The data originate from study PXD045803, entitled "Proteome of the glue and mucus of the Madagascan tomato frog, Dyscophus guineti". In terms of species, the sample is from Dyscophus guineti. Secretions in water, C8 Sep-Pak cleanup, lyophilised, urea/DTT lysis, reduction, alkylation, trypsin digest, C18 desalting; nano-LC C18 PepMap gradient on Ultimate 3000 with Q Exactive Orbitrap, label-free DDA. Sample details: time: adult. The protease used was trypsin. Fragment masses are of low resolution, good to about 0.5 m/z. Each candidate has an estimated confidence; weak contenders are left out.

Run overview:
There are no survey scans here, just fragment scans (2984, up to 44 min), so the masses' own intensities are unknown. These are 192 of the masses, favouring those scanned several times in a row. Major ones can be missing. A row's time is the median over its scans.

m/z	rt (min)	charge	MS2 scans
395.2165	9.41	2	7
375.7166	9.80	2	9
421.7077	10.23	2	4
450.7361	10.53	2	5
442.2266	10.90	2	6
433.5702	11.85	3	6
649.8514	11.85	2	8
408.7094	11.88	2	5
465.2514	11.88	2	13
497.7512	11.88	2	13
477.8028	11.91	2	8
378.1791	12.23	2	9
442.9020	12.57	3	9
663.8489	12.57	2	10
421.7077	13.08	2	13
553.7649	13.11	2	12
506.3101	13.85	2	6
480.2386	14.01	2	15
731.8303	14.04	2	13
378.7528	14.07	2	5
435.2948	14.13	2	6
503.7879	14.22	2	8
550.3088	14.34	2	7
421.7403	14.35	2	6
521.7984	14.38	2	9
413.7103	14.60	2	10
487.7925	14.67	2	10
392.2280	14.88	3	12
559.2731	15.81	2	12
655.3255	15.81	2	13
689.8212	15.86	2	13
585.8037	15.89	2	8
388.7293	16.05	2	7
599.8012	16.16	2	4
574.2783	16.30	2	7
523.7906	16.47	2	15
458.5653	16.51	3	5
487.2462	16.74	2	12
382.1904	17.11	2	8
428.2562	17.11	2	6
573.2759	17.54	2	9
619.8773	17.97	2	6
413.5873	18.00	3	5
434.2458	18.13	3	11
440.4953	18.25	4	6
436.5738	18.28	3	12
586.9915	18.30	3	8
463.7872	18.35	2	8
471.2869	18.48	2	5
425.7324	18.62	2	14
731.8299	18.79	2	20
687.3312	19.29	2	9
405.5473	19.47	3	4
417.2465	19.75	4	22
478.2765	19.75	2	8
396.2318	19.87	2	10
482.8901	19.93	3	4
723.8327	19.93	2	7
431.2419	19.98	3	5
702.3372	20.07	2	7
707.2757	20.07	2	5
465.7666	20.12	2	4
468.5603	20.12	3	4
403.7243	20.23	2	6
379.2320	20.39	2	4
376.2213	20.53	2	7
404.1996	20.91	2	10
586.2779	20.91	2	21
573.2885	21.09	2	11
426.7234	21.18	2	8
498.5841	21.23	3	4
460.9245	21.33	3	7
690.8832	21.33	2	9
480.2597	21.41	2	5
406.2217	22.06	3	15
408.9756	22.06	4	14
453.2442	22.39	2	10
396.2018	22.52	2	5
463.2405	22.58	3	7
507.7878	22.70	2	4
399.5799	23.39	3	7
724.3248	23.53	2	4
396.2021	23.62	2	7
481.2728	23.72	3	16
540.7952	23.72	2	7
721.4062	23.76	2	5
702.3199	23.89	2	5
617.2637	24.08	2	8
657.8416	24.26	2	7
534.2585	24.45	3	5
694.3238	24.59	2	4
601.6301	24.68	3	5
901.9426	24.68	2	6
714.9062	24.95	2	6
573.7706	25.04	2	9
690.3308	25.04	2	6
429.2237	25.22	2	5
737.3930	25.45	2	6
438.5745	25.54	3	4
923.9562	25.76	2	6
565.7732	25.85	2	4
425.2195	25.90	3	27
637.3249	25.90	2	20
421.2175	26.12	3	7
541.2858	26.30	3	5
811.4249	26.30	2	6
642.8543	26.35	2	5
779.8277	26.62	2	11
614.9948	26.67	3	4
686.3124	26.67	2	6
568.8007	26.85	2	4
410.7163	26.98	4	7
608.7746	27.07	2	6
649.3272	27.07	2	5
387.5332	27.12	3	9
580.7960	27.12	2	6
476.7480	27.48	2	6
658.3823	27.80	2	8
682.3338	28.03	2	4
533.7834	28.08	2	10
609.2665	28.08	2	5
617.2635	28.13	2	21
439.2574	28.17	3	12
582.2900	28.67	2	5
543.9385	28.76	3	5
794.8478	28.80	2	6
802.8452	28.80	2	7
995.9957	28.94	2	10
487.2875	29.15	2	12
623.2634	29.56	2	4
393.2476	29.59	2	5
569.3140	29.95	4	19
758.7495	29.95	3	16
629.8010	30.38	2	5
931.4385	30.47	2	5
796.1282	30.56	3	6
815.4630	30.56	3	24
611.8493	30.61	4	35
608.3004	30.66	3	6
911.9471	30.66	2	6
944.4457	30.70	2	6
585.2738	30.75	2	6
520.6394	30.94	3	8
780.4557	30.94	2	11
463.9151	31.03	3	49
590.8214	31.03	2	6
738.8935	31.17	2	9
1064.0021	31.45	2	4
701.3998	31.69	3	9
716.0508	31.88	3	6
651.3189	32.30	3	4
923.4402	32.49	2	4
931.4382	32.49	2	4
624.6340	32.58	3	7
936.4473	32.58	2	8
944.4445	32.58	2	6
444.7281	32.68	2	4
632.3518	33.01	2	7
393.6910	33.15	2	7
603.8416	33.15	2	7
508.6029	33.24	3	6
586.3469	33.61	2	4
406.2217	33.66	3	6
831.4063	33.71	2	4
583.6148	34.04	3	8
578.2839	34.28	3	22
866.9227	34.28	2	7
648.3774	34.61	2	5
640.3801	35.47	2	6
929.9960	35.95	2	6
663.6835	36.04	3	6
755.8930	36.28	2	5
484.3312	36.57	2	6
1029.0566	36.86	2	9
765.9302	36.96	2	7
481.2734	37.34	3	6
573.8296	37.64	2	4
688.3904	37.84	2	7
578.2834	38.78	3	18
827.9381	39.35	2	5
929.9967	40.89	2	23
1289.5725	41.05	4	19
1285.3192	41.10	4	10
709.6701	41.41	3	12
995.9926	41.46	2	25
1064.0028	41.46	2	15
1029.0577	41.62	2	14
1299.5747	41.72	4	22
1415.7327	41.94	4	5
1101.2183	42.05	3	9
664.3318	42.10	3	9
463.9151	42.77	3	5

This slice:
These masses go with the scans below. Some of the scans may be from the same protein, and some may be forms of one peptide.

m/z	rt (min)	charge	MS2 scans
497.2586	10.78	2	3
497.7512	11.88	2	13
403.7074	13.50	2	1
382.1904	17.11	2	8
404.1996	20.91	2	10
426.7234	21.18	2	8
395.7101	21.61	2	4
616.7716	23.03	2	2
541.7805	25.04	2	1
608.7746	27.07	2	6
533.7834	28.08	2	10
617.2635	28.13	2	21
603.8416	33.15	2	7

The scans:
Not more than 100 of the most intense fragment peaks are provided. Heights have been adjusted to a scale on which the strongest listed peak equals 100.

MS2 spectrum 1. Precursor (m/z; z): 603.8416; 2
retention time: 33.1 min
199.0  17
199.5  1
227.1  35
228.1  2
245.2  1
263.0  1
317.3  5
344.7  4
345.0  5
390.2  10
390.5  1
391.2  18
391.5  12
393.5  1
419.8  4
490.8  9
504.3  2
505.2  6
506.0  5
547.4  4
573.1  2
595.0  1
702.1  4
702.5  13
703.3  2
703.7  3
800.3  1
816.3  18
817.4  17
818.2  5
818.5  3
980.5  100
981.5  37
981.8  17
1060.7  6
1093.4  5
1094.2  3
Annotated peaks: 391.2 = y3; 504.3 = y4; 702.5 = y6; 980.5 = y8; 490.8 = y8²⁺; 1093.4 = y9; 547.4 = y9²⁺; 227.1 = b2; 390.2 = b3; 505.2 = b4; 816.3 = b7; 1060.7 = b9; 199.0 = a2; 981.5 = y8+i
Sequence: IIYDPTLPFK
Match confidence: almost certain
Source protein: Galectin (A0AAU7BBE0, Dyscophus guineti)

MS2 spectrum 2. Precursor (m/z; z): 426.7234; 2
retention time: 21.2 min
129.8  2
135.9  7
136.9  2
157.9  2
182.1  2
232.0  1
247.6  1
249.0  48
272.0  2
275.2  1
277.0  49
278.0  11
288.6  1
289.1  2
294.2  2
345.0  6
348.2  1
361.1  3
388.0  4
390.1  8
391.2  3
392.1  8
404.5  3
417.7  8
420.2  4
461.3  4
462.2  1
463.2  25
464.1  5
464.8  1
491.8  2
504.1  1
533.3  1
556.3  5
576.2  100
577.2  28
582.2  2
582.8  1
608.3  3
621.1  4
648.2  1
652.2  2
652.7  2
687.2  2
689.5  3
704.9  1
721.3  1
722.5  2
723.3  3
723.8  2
Annotated peaks: 392.1 = y3; 463.2 = y4; 576.2 = y5; 277.0 = b2; 390.1 = b3; 461.3 = b4; 621.1 = b5; 249.0 = a2; 417.7 = parent-H2O²⁺; 391.2 = b3+i; 462.2 = b4+i; 464.1 = y4+i; 577.2 = y5+i
Sequence: YLIAC[Carbamidomethyl]GR
Match confidence: almost certain
Source protein: Galectin (A0AAU7BBE0, Dyscophus guineti)

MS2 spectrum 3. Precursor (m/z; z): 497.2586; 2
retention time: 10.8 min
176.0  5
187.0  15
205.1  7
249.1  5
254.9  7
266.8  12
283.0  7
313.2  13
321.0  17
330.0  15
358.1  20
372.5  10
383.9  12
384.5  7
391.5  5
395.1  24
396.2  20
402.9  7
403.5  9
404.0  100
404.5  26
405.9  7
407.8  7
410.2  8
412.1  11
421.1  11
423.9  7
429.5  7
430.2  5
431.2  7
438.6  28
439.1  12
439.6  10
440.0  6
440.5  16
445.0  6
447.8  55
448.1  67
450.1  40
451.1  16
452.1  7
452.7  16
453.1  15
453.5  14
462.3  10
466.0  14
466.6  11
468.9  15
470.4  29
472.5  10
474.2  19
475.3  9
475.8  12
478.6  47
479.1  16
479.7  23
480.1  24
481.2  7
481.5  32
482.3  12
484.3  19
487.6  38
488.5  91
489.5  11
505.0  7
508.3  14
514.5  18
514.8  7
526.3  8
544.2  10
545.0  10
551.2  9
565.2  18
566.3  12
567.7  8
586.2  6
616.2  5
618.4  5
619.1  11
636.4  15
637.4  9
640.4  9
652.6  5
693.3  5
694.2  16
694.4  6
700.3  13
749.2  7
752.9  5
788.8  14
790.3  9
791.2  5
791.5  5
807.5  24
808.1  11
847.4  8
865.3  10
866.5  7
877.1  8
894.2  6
Annotated peaks: 450.1 = y3; 565.2 = y4; 636.4 = y5; 693.3 = y6; 807.5 = y7; 404.0 = y7²⁺; 894.2 = y8; 448.1 = y8²⁺; 187.0 = b2; 358.1 = b4; 544.2 = b6; 700.3 = b7; 847.4 = b8; 412.1 = b5-NH3; 488.5 = parent-H2O²⁺; 451.1 = y3+i
Sequence: VSNGADRFK
Match confidence: almost certain
Source protein: Galectin (A0AAU7BBE0, Dyscophus guineti)

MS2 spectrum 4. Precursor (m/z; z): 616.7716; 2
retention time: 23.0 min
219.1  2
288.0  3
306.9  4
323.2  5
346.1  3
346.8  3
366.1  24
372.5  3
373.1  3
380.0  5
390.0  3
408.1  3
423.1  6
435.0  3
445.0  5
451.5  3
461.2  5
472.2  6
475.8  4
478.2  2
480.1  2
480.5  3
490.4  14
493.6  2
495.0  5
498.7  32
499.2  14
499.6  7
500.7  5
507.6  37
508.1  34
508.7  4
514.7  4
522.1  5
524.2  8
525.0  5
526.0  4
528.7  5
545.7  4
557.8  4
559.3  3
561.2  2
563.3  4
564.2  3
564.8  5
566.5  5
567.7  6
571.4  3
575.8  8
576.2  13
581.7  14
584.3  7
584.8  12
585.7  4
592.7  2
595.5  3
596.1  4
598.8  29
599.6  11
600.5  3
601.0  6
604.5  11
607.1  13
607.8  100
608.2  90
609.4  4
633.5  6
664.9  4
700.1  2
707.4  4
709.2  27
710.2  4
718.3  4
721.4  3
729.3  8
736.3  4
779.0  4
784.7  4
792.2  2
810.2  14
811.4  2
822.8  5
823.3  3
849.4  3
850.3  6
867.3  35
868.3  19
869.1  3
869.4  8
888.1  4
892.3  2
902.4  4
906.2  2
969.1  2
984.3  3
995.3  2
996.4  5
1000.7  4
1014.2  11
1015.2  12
Annotated peaks: 346.1 = y3; 461.2 = y4; 608.2 = y5; 709.2 = y6; 810.2 = y7; 867.3 = y8; 507.6 = y9²⁺; 581.7 = y10²⁺; 219.1 = b2; 366.1 = b3; 423.1 = b4; 524.2 = b5; 850.3 = y8-NH3; 996.4 = y9-H2O; 498.7 = y9-H2O²⁺; 607.1 = b6-H2O; 984.3 = b9-NH3; 607.8 = parent-H2O²⁺; 609.4 = y5+i; 710.2 = y6+i; 811.4 = y7+i; 868.3 = y8+i
Sequence: AFM[Oxidation]GTTFDNGR
Match confidence: almost certain
Source protein: Galectin (A0AAU7BBE0, Dyscophus guineti)

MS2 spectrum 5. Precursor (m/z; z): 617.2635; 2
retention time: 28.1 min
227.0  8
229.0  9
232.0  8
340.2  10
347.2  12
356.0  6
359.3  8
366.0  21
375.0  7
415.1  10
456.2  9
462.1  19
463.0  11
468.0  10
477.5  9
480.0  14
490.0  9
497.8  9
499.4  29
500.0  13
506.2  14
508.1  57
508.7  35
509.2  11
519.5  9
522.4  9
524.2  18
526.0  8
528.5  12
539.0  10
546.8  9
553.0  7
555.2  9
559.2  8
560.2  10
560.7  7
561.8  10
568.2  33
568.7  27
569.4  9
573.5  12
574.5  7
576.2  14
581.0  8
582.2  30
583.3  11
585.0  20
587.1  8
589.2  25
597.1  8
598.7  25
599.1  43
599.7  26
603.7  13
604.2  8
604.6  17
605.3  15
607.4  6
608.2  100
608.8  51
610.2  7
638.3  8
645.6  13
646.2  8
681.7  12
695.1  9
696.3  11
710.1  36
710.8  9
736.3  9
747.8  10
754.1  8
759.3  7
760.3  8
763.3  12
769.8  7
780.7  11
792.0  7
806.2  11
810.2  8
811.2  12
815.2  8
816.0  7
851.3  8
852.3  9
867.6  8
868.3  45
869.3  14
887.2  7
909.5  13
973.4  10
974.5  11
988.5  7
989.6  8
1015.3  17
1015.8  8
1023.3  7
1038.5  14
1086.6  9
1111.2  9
Against scan 4, this peptide measures about 0.98 Da heavier. Recurring here: scan 4's b3, b5 and y9²⁺.
Annotated peaks: 232.0 = y2; 462.1 = y4; 710.1 = y6; 811.2 = y7; 868.3 = y8; 1015.3 = y9; 508.1 = y9²⁺; 582.2 = y10²⁺; 366.0 = b3; 524.2 = b5; 887.2 = b8; 851.3 = y8-NH3; 754.1 = b7-H2O; 608.2 = parent-H2O²⁺
Sequence: AFM[Oxidation]GTTFDN[Deamidated]GR
Match confidence: almost certain
Source protein: Galectin (A0AAU7BBE0, Dyscophus guineti)

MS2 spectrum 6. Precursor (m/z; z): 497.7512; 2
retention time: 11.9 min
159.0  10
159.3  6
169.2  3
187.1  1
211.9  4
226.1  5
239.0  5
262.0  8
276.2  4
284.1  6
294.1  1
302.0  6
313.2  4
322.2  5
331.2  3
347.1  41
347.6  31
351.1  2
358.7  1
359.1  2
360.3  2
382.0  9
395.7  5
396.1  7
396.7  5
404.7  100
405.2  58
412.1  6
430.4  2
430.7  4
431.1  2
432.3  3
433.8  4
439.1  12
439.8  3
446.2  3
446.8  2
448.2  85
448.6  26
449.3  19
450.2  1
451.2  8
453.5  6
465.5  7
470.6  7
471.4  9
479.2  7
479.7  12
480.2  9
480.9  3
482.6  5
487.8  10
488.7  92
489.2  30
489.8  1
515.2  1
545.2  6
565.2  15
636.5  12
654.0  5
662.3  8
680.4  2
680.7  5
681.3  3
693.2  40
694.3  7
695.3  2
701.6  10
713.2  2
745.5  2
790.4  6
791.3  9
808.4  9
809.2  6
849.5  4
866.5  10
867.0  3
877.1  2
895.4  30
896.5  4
Against scan 3, the neutral mass is about 0.99 Da heavier. Recurring here: scan 3's y4, y5, y6 and y8²⁺.
Annotated peaks: 294.1 = y2; 565.2 = y4; 636.5 = y5; 693.2 = y6; 347.1 = y6²⁺; 808.4 = y7; 404.7 = y7²⁺; 895.4 = y8; 448.2 = y8²⁺; 302.0 = b3; 359.1 = b4; 545.2 = b6; 276.2 = y2-H2O; 432.3 = y3-H2O; 790.4 = y7-H2O; 791.3 = y7-NH3; 284.1 = b3-H2O; 412.1 = b5-H2O; 159.0 = a2; 488.7 = parent-H2O²⁺; 694.3 = y6+i; 896.5 = y8+i
Sequence: VSN[Deamidated]GADRFK
Match confidence: almost certain
Source protein: Galectin (A0AAU7BBE0, Dyscophus guineti)

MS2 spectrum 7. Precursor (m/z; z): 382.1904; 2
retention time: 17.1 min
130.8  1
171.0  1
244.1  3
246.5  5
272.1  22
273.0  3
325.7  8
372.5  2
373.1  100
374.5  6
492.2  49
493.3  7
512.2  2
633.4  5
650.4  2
Annotated peaks: 492.2 = y4; 246.5 = y4²⁺; 650.4 = y6; 325.7 = y6²⁺; 171.0 = b2; 272.1 = b3; 633.4 = y6-NH3; 244.1 = a3; 373.1 = parent-H2O²⁺; 493.3 = y4+i
Sequence: [Acetyl]-AGTPGYR
Match confidence: highly likely
Source protein: Galectin (A0AAU7BBE0, Dyscophus guineti)

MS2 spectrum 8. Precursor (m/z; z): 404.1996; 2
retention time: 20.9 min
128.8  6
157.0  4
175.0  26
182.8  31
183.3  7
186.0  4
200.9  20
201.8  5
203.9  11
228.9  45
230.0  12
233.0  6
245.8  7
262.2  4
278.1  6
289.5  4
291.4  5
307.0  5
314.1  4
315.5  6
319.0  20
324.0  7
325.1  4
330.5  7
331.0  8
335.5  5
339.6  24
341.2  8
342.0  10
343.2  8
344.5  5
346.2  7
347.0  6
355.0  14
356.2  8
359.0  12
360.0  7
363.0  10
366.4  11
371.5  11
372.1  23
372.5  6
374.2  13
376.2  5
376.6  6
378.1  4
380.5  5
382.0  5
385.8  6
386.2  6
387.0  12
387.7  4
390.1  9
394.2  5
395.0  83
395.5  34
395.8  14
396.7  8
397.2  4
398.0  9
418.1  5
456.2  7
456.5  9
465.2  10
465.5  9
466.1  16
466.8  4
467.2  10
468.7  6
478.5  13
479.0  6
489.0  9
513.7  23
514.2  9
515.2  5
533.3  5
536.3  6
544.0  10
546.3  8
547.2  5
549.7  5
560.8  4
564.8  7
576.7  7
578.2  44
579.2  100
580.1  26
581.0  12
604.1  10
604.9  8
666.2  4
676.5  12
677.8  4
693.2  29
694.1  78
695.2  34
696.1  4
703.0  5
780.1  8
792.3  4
Annotated peaks: 203.9 = y2; 319.0 = y3; 466.1 = y4; 579.2 = y5; 694.1 = y6; 228.9 = b2; 342.0 = b3; 489.0 = b4; 604.1 = b5; 186.0 = y2-H2O; 324.0 = b3-H2O; 200.9 = a2; 314.1 = a3; 395.0 = parent-H2O²⁺; 580.1 = y5+i; 695.2 = y6+i
Sequence: IDLM[Oxidation]N[Deamidated]GK
Match confidence: highly likely
Source protein: Galectin (A0AAU7BBE0, Dyscophus guineti)

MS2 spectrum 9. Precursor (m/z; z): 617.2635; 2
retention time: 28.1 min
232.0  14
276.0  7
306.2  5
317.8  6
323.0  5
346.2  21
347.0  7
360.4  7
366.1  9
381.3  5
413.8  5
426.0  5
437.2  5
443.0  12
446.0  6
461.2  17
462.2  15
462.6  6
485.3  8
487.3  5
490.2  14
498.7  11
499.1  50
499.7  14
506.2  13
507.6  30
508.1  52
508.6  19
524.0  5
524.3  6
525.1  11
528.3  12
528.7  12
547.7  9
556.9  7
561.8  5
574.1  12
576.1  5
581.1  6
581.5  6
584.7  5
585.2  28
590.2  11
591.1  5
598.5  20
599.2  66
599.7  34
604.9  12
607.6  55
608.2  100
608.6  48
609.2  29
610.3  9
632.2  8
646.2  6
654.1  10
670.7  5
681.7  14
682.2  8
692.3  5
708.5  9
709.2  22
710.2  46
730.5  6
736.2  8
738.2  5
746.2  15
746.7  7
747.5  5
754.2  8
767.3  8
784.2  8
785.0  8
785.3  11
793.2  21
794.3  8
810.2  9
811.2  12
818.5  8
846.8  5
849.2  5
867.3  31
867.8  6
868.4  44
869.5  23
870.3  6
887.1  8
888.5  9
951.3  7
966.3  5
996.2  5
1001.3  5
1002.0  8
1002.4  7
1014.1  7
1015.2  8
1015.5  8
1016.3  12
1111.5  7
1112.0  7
Same precursor as scan 5 and at about the same time. The peaks in common include scan 5's b5, b8, y2, y6, y7, y8, y9 and y9²⁺.
Annotated peaks: 232.0 = y2; 710.2 = y6; 811.2 = y7; 868.4 = y8; 1015.2 = y9; 508.1 = y9²⁺; 366.1 = b3; 524.3 = b5; 887.1 = b8; 1002.4 = b9; 506.2 = b5-H2O; 754.2 = b7-H2O; 608.2 = parent-H2O²⁺; 869.5 = y8+i
Sequence: AFM[Oxidation]GTTFDN[Deamidated]GR
Match confidence: highly likely
Source protein: Galectin (A0AAU7BBE0, Dyscophus guineti)

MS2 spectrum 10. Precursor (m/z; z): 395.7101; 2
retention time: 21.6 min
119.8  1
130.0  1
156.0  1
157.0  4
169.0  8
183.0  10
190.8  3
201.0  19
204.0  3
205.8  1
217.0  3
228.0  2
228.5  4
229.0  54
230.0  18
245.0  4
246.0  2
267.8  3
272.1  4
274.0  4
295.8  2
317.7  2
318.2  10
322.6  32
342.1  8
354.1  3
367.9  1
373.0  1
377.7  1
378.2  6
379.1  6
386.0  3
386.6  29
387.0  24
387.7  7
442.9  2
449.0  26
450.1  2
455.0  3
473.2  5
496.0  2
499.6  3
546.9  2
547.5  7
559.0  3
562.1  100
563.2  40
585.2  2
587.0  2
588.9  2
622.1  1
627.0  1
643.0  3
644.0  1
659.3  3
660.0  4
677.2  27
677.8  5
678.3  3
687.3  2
Relative to scan 8, the neutral mass is about 16.98 Da lighter. Recurring here: that scan's b2, b3 and y2. Moved by the same mass: scan 8's y4 to 449.0, y5 to 562.1, y6 to 677.2.
Annotated peaks: 204.0 = y2; 318.2 = y3; 449.0 = y4; 562.1 = y5; 677.2 = y6; 229.0 = b2; 342.1 = b3; 473.2 = b4; 659.3 = y6-H2O; 455.0 = b4-H2O; 201.0 = a2; 386.6 = parent-H2O²⁺; 450.1 = y4+i; 563.2 = y5+i
Sequence: IDLMNGK
Match confidence: almost certain
Source protein: Galectin (A0AAU7BBE0, Dyscophus guineti)

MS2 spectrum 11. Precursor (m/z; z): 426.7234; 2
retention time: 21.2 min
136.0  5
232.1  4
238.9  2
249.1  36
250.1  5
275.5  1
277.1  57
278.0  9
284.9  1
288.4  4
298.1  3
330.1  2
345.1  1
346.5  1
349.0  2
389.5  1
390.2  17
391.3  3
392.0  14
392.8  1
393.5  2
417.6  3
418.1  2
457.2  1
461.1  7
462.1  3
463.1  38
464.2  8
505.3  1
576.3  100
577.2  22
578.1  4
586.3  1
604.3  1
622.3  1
The same precursor as scan 2 and at about the same time. The peaks in common include that scan's b2, b3, b4, y3, y4 and y5.
Annotated peaks: 232.1 = y2; 392.0 = y3; 463.1 = y4; 576.3 = y5; 277.1 = b2; 390.2 = b3; 461.1 = b4; 249.1 = a2; 417.6 = parent-H2O²⁺; 391.3 = b3+i; 392.8 = y3+i; 464.2 = y4+i; 577.2 = y5+i
Sequence: YLIAC[Carbamidomethyl]GR
Match confidence: almost certain
Source protein: Galectin (A0AAU7BBE0, Dyscophus guineti)

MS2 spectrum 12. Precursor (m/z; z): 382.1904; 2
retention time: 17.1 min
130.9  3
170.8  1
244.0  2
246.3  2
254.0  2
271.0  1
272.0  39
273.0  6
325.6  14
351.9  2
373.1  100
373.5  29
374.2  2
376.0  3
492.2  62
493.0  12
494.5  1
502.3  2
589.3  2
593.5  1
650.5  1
The same precursor as scan 7 and at about the same time. The peaks in common include that scan's b3, y4 and y6²⁺.
Annotated peaks: 492.2 = y4; 325.6 = y6²⁺; 272.0 = b3; 373.1 = parent-H2O²⁺; 493.0 = y4+i
Sequence: [Acetyl]-AGTPGYR
Match confidence: almost certain
Source protein: Galectin (A0AAU7BBE0, Dyscophus guineti)

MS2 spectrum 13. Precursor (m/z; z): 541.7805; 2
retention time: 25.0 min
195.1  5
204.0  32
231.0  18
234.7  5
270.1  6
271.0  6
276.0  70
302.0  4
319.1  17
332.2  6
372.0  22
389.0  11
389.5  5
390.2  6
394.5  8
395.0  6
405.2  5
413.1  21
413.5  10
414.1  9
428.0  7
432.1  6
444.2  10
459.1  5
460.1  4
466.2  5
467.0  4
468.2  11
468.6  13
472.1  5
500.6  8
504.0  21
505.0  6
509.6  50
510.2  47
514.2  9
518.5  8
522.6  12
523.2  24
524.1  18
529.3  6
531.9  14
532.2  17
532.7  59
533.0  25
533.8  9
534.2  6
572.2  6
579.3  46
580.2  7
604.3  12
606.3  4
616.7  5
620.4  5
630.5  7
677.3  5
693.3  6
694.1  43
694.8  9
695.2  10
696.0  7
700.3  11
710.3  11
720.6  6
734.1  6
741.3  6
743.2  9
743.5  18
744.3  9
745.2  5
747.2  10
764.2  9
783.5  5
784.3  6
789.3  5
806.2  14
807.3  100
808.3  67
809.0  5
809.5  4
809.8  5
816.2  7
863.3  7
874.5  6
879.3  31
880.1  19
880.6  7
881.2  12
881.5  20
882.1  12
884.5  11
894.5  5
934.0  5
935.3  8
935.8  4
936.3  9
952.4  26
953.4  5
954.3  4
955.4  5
Compared with scan 8, the neutral mass is about 275.16 Da heavier. Recurring here: scan 8's y2, y3, y4, y5 and y6. Shifted by that mass: scan 8's b2 to 504.0 (b4 here), b4 to 764.2 (b6 here), b5 to 879.3 (b7 here).
Annotated peaks: 204.0 = y2; 319.1 = y3; 466.2 = y4; 579.3 = y5; 694.1 = y6; 807.3 = y7; 935.3 = y8; 468.2 = y8²⁺; 276.0 = b2; 389.0 = b3; 504.0 = b4; 764.2 = b6; 879.3 = b7; 936.3 = b8; 302.0 = y3-NH3; 789.3 = y7-H2O; 372.0 = b3-NH3; 747.2 = b6-NH3; 532.7 = parent-H2O²⁺; 505.0 = b4+i; 580.2 = y5+i; 808.3 = y7+i
Sequence: FKIDLM[Oxidation]N[Deamidated]GK
Match confidence: almost certain
Source protein: Galectin (A0AAU7BBE0, Dyscophus guineti)

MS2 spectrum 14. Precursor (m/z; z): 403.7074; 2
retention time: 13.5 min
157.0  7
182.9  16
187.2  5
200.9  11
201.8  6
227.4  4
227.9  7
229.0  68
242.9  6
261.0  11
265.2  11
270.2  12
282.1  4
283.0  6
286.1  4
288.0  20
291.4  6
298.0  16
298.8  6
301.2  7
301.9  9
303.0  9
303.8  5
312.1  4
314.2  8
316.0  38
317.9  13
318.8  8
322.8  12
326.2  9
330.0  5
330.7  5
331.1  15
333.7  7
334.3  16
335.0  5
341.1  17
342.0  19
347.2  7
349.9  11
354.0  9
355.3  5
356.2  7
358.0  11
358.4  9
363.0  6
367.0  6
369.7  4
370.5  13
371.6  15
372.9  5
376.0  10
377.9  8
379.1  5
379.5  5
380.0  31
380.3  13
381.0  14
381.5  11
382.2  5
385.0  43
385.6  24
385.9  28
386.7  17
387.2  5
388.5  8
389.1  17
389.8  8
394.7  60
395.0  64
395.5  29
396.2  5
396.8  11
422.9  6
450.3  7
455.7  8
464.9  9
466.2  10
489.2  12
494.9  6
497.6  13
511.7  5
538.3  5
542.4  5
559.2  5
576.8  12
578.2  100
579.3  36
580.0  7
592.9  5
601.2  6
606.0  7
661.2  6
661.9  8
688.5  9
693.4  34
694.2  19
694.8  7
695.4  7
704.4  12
Compared with scan 8, the neutral mass is about 0.98 Da lighter. The peaks in common include that scan's b2, b3 and b4.
Annotated peaks: 464.9 = y4; 578.2 = y5; 693.4 = y6; 229.0 = b2; 342.0 = b3; 489.2 = b4; 200.9 = a2; 395.0 = parent-H2O²⁺; 579.3 = y5+i; 694.2 = y6+i
Sequence: IDLM[Oxidation]NGK
Match confidence: highly likely
Source protein: Galectin (A0AAU7BBE0, Dyscophus guineti)

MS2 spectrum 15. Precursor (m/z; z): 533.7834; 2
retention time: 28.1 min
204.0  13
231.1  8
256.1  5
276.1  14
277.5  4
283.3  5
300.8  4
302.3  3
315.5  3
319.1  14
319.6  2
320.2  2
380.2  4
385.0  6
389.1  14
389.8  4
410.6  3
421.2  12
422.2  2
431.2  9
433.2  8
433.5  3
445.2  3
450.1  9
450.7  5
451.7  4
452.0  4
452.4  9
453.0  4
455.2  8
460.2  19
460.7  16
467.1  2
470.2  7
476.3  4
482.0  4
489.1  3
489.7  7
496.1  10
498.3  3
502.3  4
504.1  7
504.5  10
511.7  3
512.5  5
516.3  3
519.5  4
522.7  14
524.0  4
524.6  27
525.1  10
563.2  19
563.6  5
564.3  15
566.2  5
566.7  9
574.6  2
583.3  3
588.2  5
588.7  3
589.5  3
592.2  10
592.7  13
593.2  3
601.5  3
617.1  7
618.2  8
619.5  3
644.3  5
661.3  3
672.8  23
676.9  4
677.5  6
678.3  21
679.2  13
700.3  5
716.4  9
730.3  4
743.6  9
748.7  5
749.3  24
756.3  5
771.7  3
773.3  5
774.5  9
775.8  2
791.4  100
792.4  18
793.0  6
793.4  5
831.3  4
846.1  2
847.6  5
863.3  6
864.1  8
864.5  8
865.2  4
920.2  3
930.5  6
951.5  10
Compared with scan 13, this peptide measures about 15.99 Da lighter. Recurring here: scan 13's b2, b3, y2 and y3. Moved by the same mass: that scan's b7 to 863.3, y4 to 450.1, y5 to 563.2, y6 to 678.3, y7 to 791.4.
Annotated peaks: 204.0 = y2; 319.1 = y3; 450.1 = y4; 563.2 = y5; 678.3 = y6; 791.4 = y7; 460.2 = y8²⁺; 276.1 = b2; 389.1 = b3; 863.3 = b7; 433.2 = y4-NH3; 661.3 = y6-NH3; 524.6 = parent-H2O²⁺; 792.4 = y7+i
Sequence: FKIDLMN[Deamidated]GK
Match confidence: almost certain
Source protein: Galectin (A0AAU7BBE0, Dyscophus guineti)

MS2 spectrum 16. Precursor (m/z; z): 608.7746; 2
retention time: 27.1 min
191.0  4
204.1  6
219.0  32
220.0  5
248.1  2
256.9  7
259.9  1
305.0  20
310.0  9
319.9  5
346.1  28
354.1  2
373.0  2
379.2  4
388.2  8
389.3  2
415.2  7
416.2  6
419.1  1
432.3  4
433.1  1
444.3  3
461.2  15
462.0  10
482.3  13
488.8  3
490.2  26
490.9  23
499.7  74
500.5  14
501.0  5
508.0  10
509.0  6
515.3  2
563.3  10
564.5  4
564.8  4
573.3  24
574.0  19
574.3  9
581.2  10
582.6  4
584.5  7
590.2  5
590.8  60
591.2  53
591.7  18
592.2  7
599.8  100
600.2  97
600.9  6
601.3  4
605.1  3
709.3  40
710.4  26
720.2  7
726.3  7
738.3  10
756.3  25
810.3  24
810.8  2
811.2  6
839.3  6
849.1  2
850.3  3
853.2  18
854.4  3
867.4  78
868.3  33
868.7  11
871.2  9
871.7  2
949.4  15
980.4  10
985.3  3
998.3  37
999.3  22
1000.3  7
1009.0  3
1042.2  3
Relative to scan 4, this peptide measures about 15.99 Da lighter. Shared peaks include scan 4's b2, y3, y4, y6, y7 and y8. Moved by the same mass, divided by the ion's charge: scan 4's y9²⁺ to 499.7, y10²⁺ to 573.3.
Annotated peaks: 346.1 = y3; 461.2 = y4; 709.3 = y6; 810.3 = y7; 867.4 = y8; 998.3 = y9; 499.7 = y9²⁺; 573.3 = y10²⁺; 219.0 = b2; 756.3 = b7; 871.2 = b8; 985.3 = b9; 590.2 = y5-H2O; 850.3 = y8-NH3; 980.4 = y9-H2O; 490.2 = b5-H2O; 738.3 = b7-H2O; 191.0 = a2; 379.2 = a4; 581.2 = a6; 591.2 = y5-NH3 or b6-H2O; 599.8 = parent-H2O²⁺; 868.3 = y8+i; 999.3 = y9+i
Sequence: AFMGTTFDNGR
Match confidence: almost certain
Source protein: Galectin (A0AAU7BBE0, Dyscophus guineti)

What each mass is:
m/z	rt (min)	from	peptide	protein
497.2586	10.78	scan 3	VSNGADRFK	Galectin (A0AAU7BBE0)
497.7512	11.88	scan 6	VSN[Deamidated]GADRFK	Galectin (A0AAU7BBE0)
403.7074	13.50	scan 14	IDLM[Oxidation]NGK	Galectin (A0AAU7BBE0)
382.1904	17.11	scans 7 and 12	[Acetyl]-AGTPGYR	Galectin (A0AAU7BBE0)
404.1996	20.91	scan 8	IDLM[Oxidation]N[Deamidated]GK	Galectin (A0AAU7BBE0)
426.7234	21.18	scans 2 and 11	YLIAC[Carbamidomethyl]GR	Galectin (A0AAU7BBE0)
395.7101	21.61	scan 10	IDLMNGK	Galectin (A0AAU7BBE0)
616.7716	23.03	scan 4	AFM[Oxidation]GTTFDNGR	Galectin (A0AAU7BBE0)
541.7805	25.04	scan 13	FKIDLM[Oxidation]N[Deamidated]GK	Galectin (A0AAU7BBE0)
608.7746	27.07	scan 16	AFMGTTFDNGR	Galectin (A0AAU7BBE0)
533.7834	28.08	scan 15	FKIDLMN[Deamidated]GK	Galectin (A0AAU7BBE0)
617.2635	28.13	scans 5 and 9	AFM[Oxidation]GTTFDN[Deamidated]GR	Galectin (A0AAU7BBE0)
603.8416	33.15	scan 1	IIYDPTLPFK	Galectin (A0AAU7BBE0)

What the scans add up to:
- Scans 1, 2, 3, 4, 5, 6, 7, 8, 9, 10, 11, 12, 13, 14, 15 and 16: 7 peptides of Galectin (A0AAU7BBE0, Dyscophus guineti). These scans cover residues 2-52 of its 145 residues.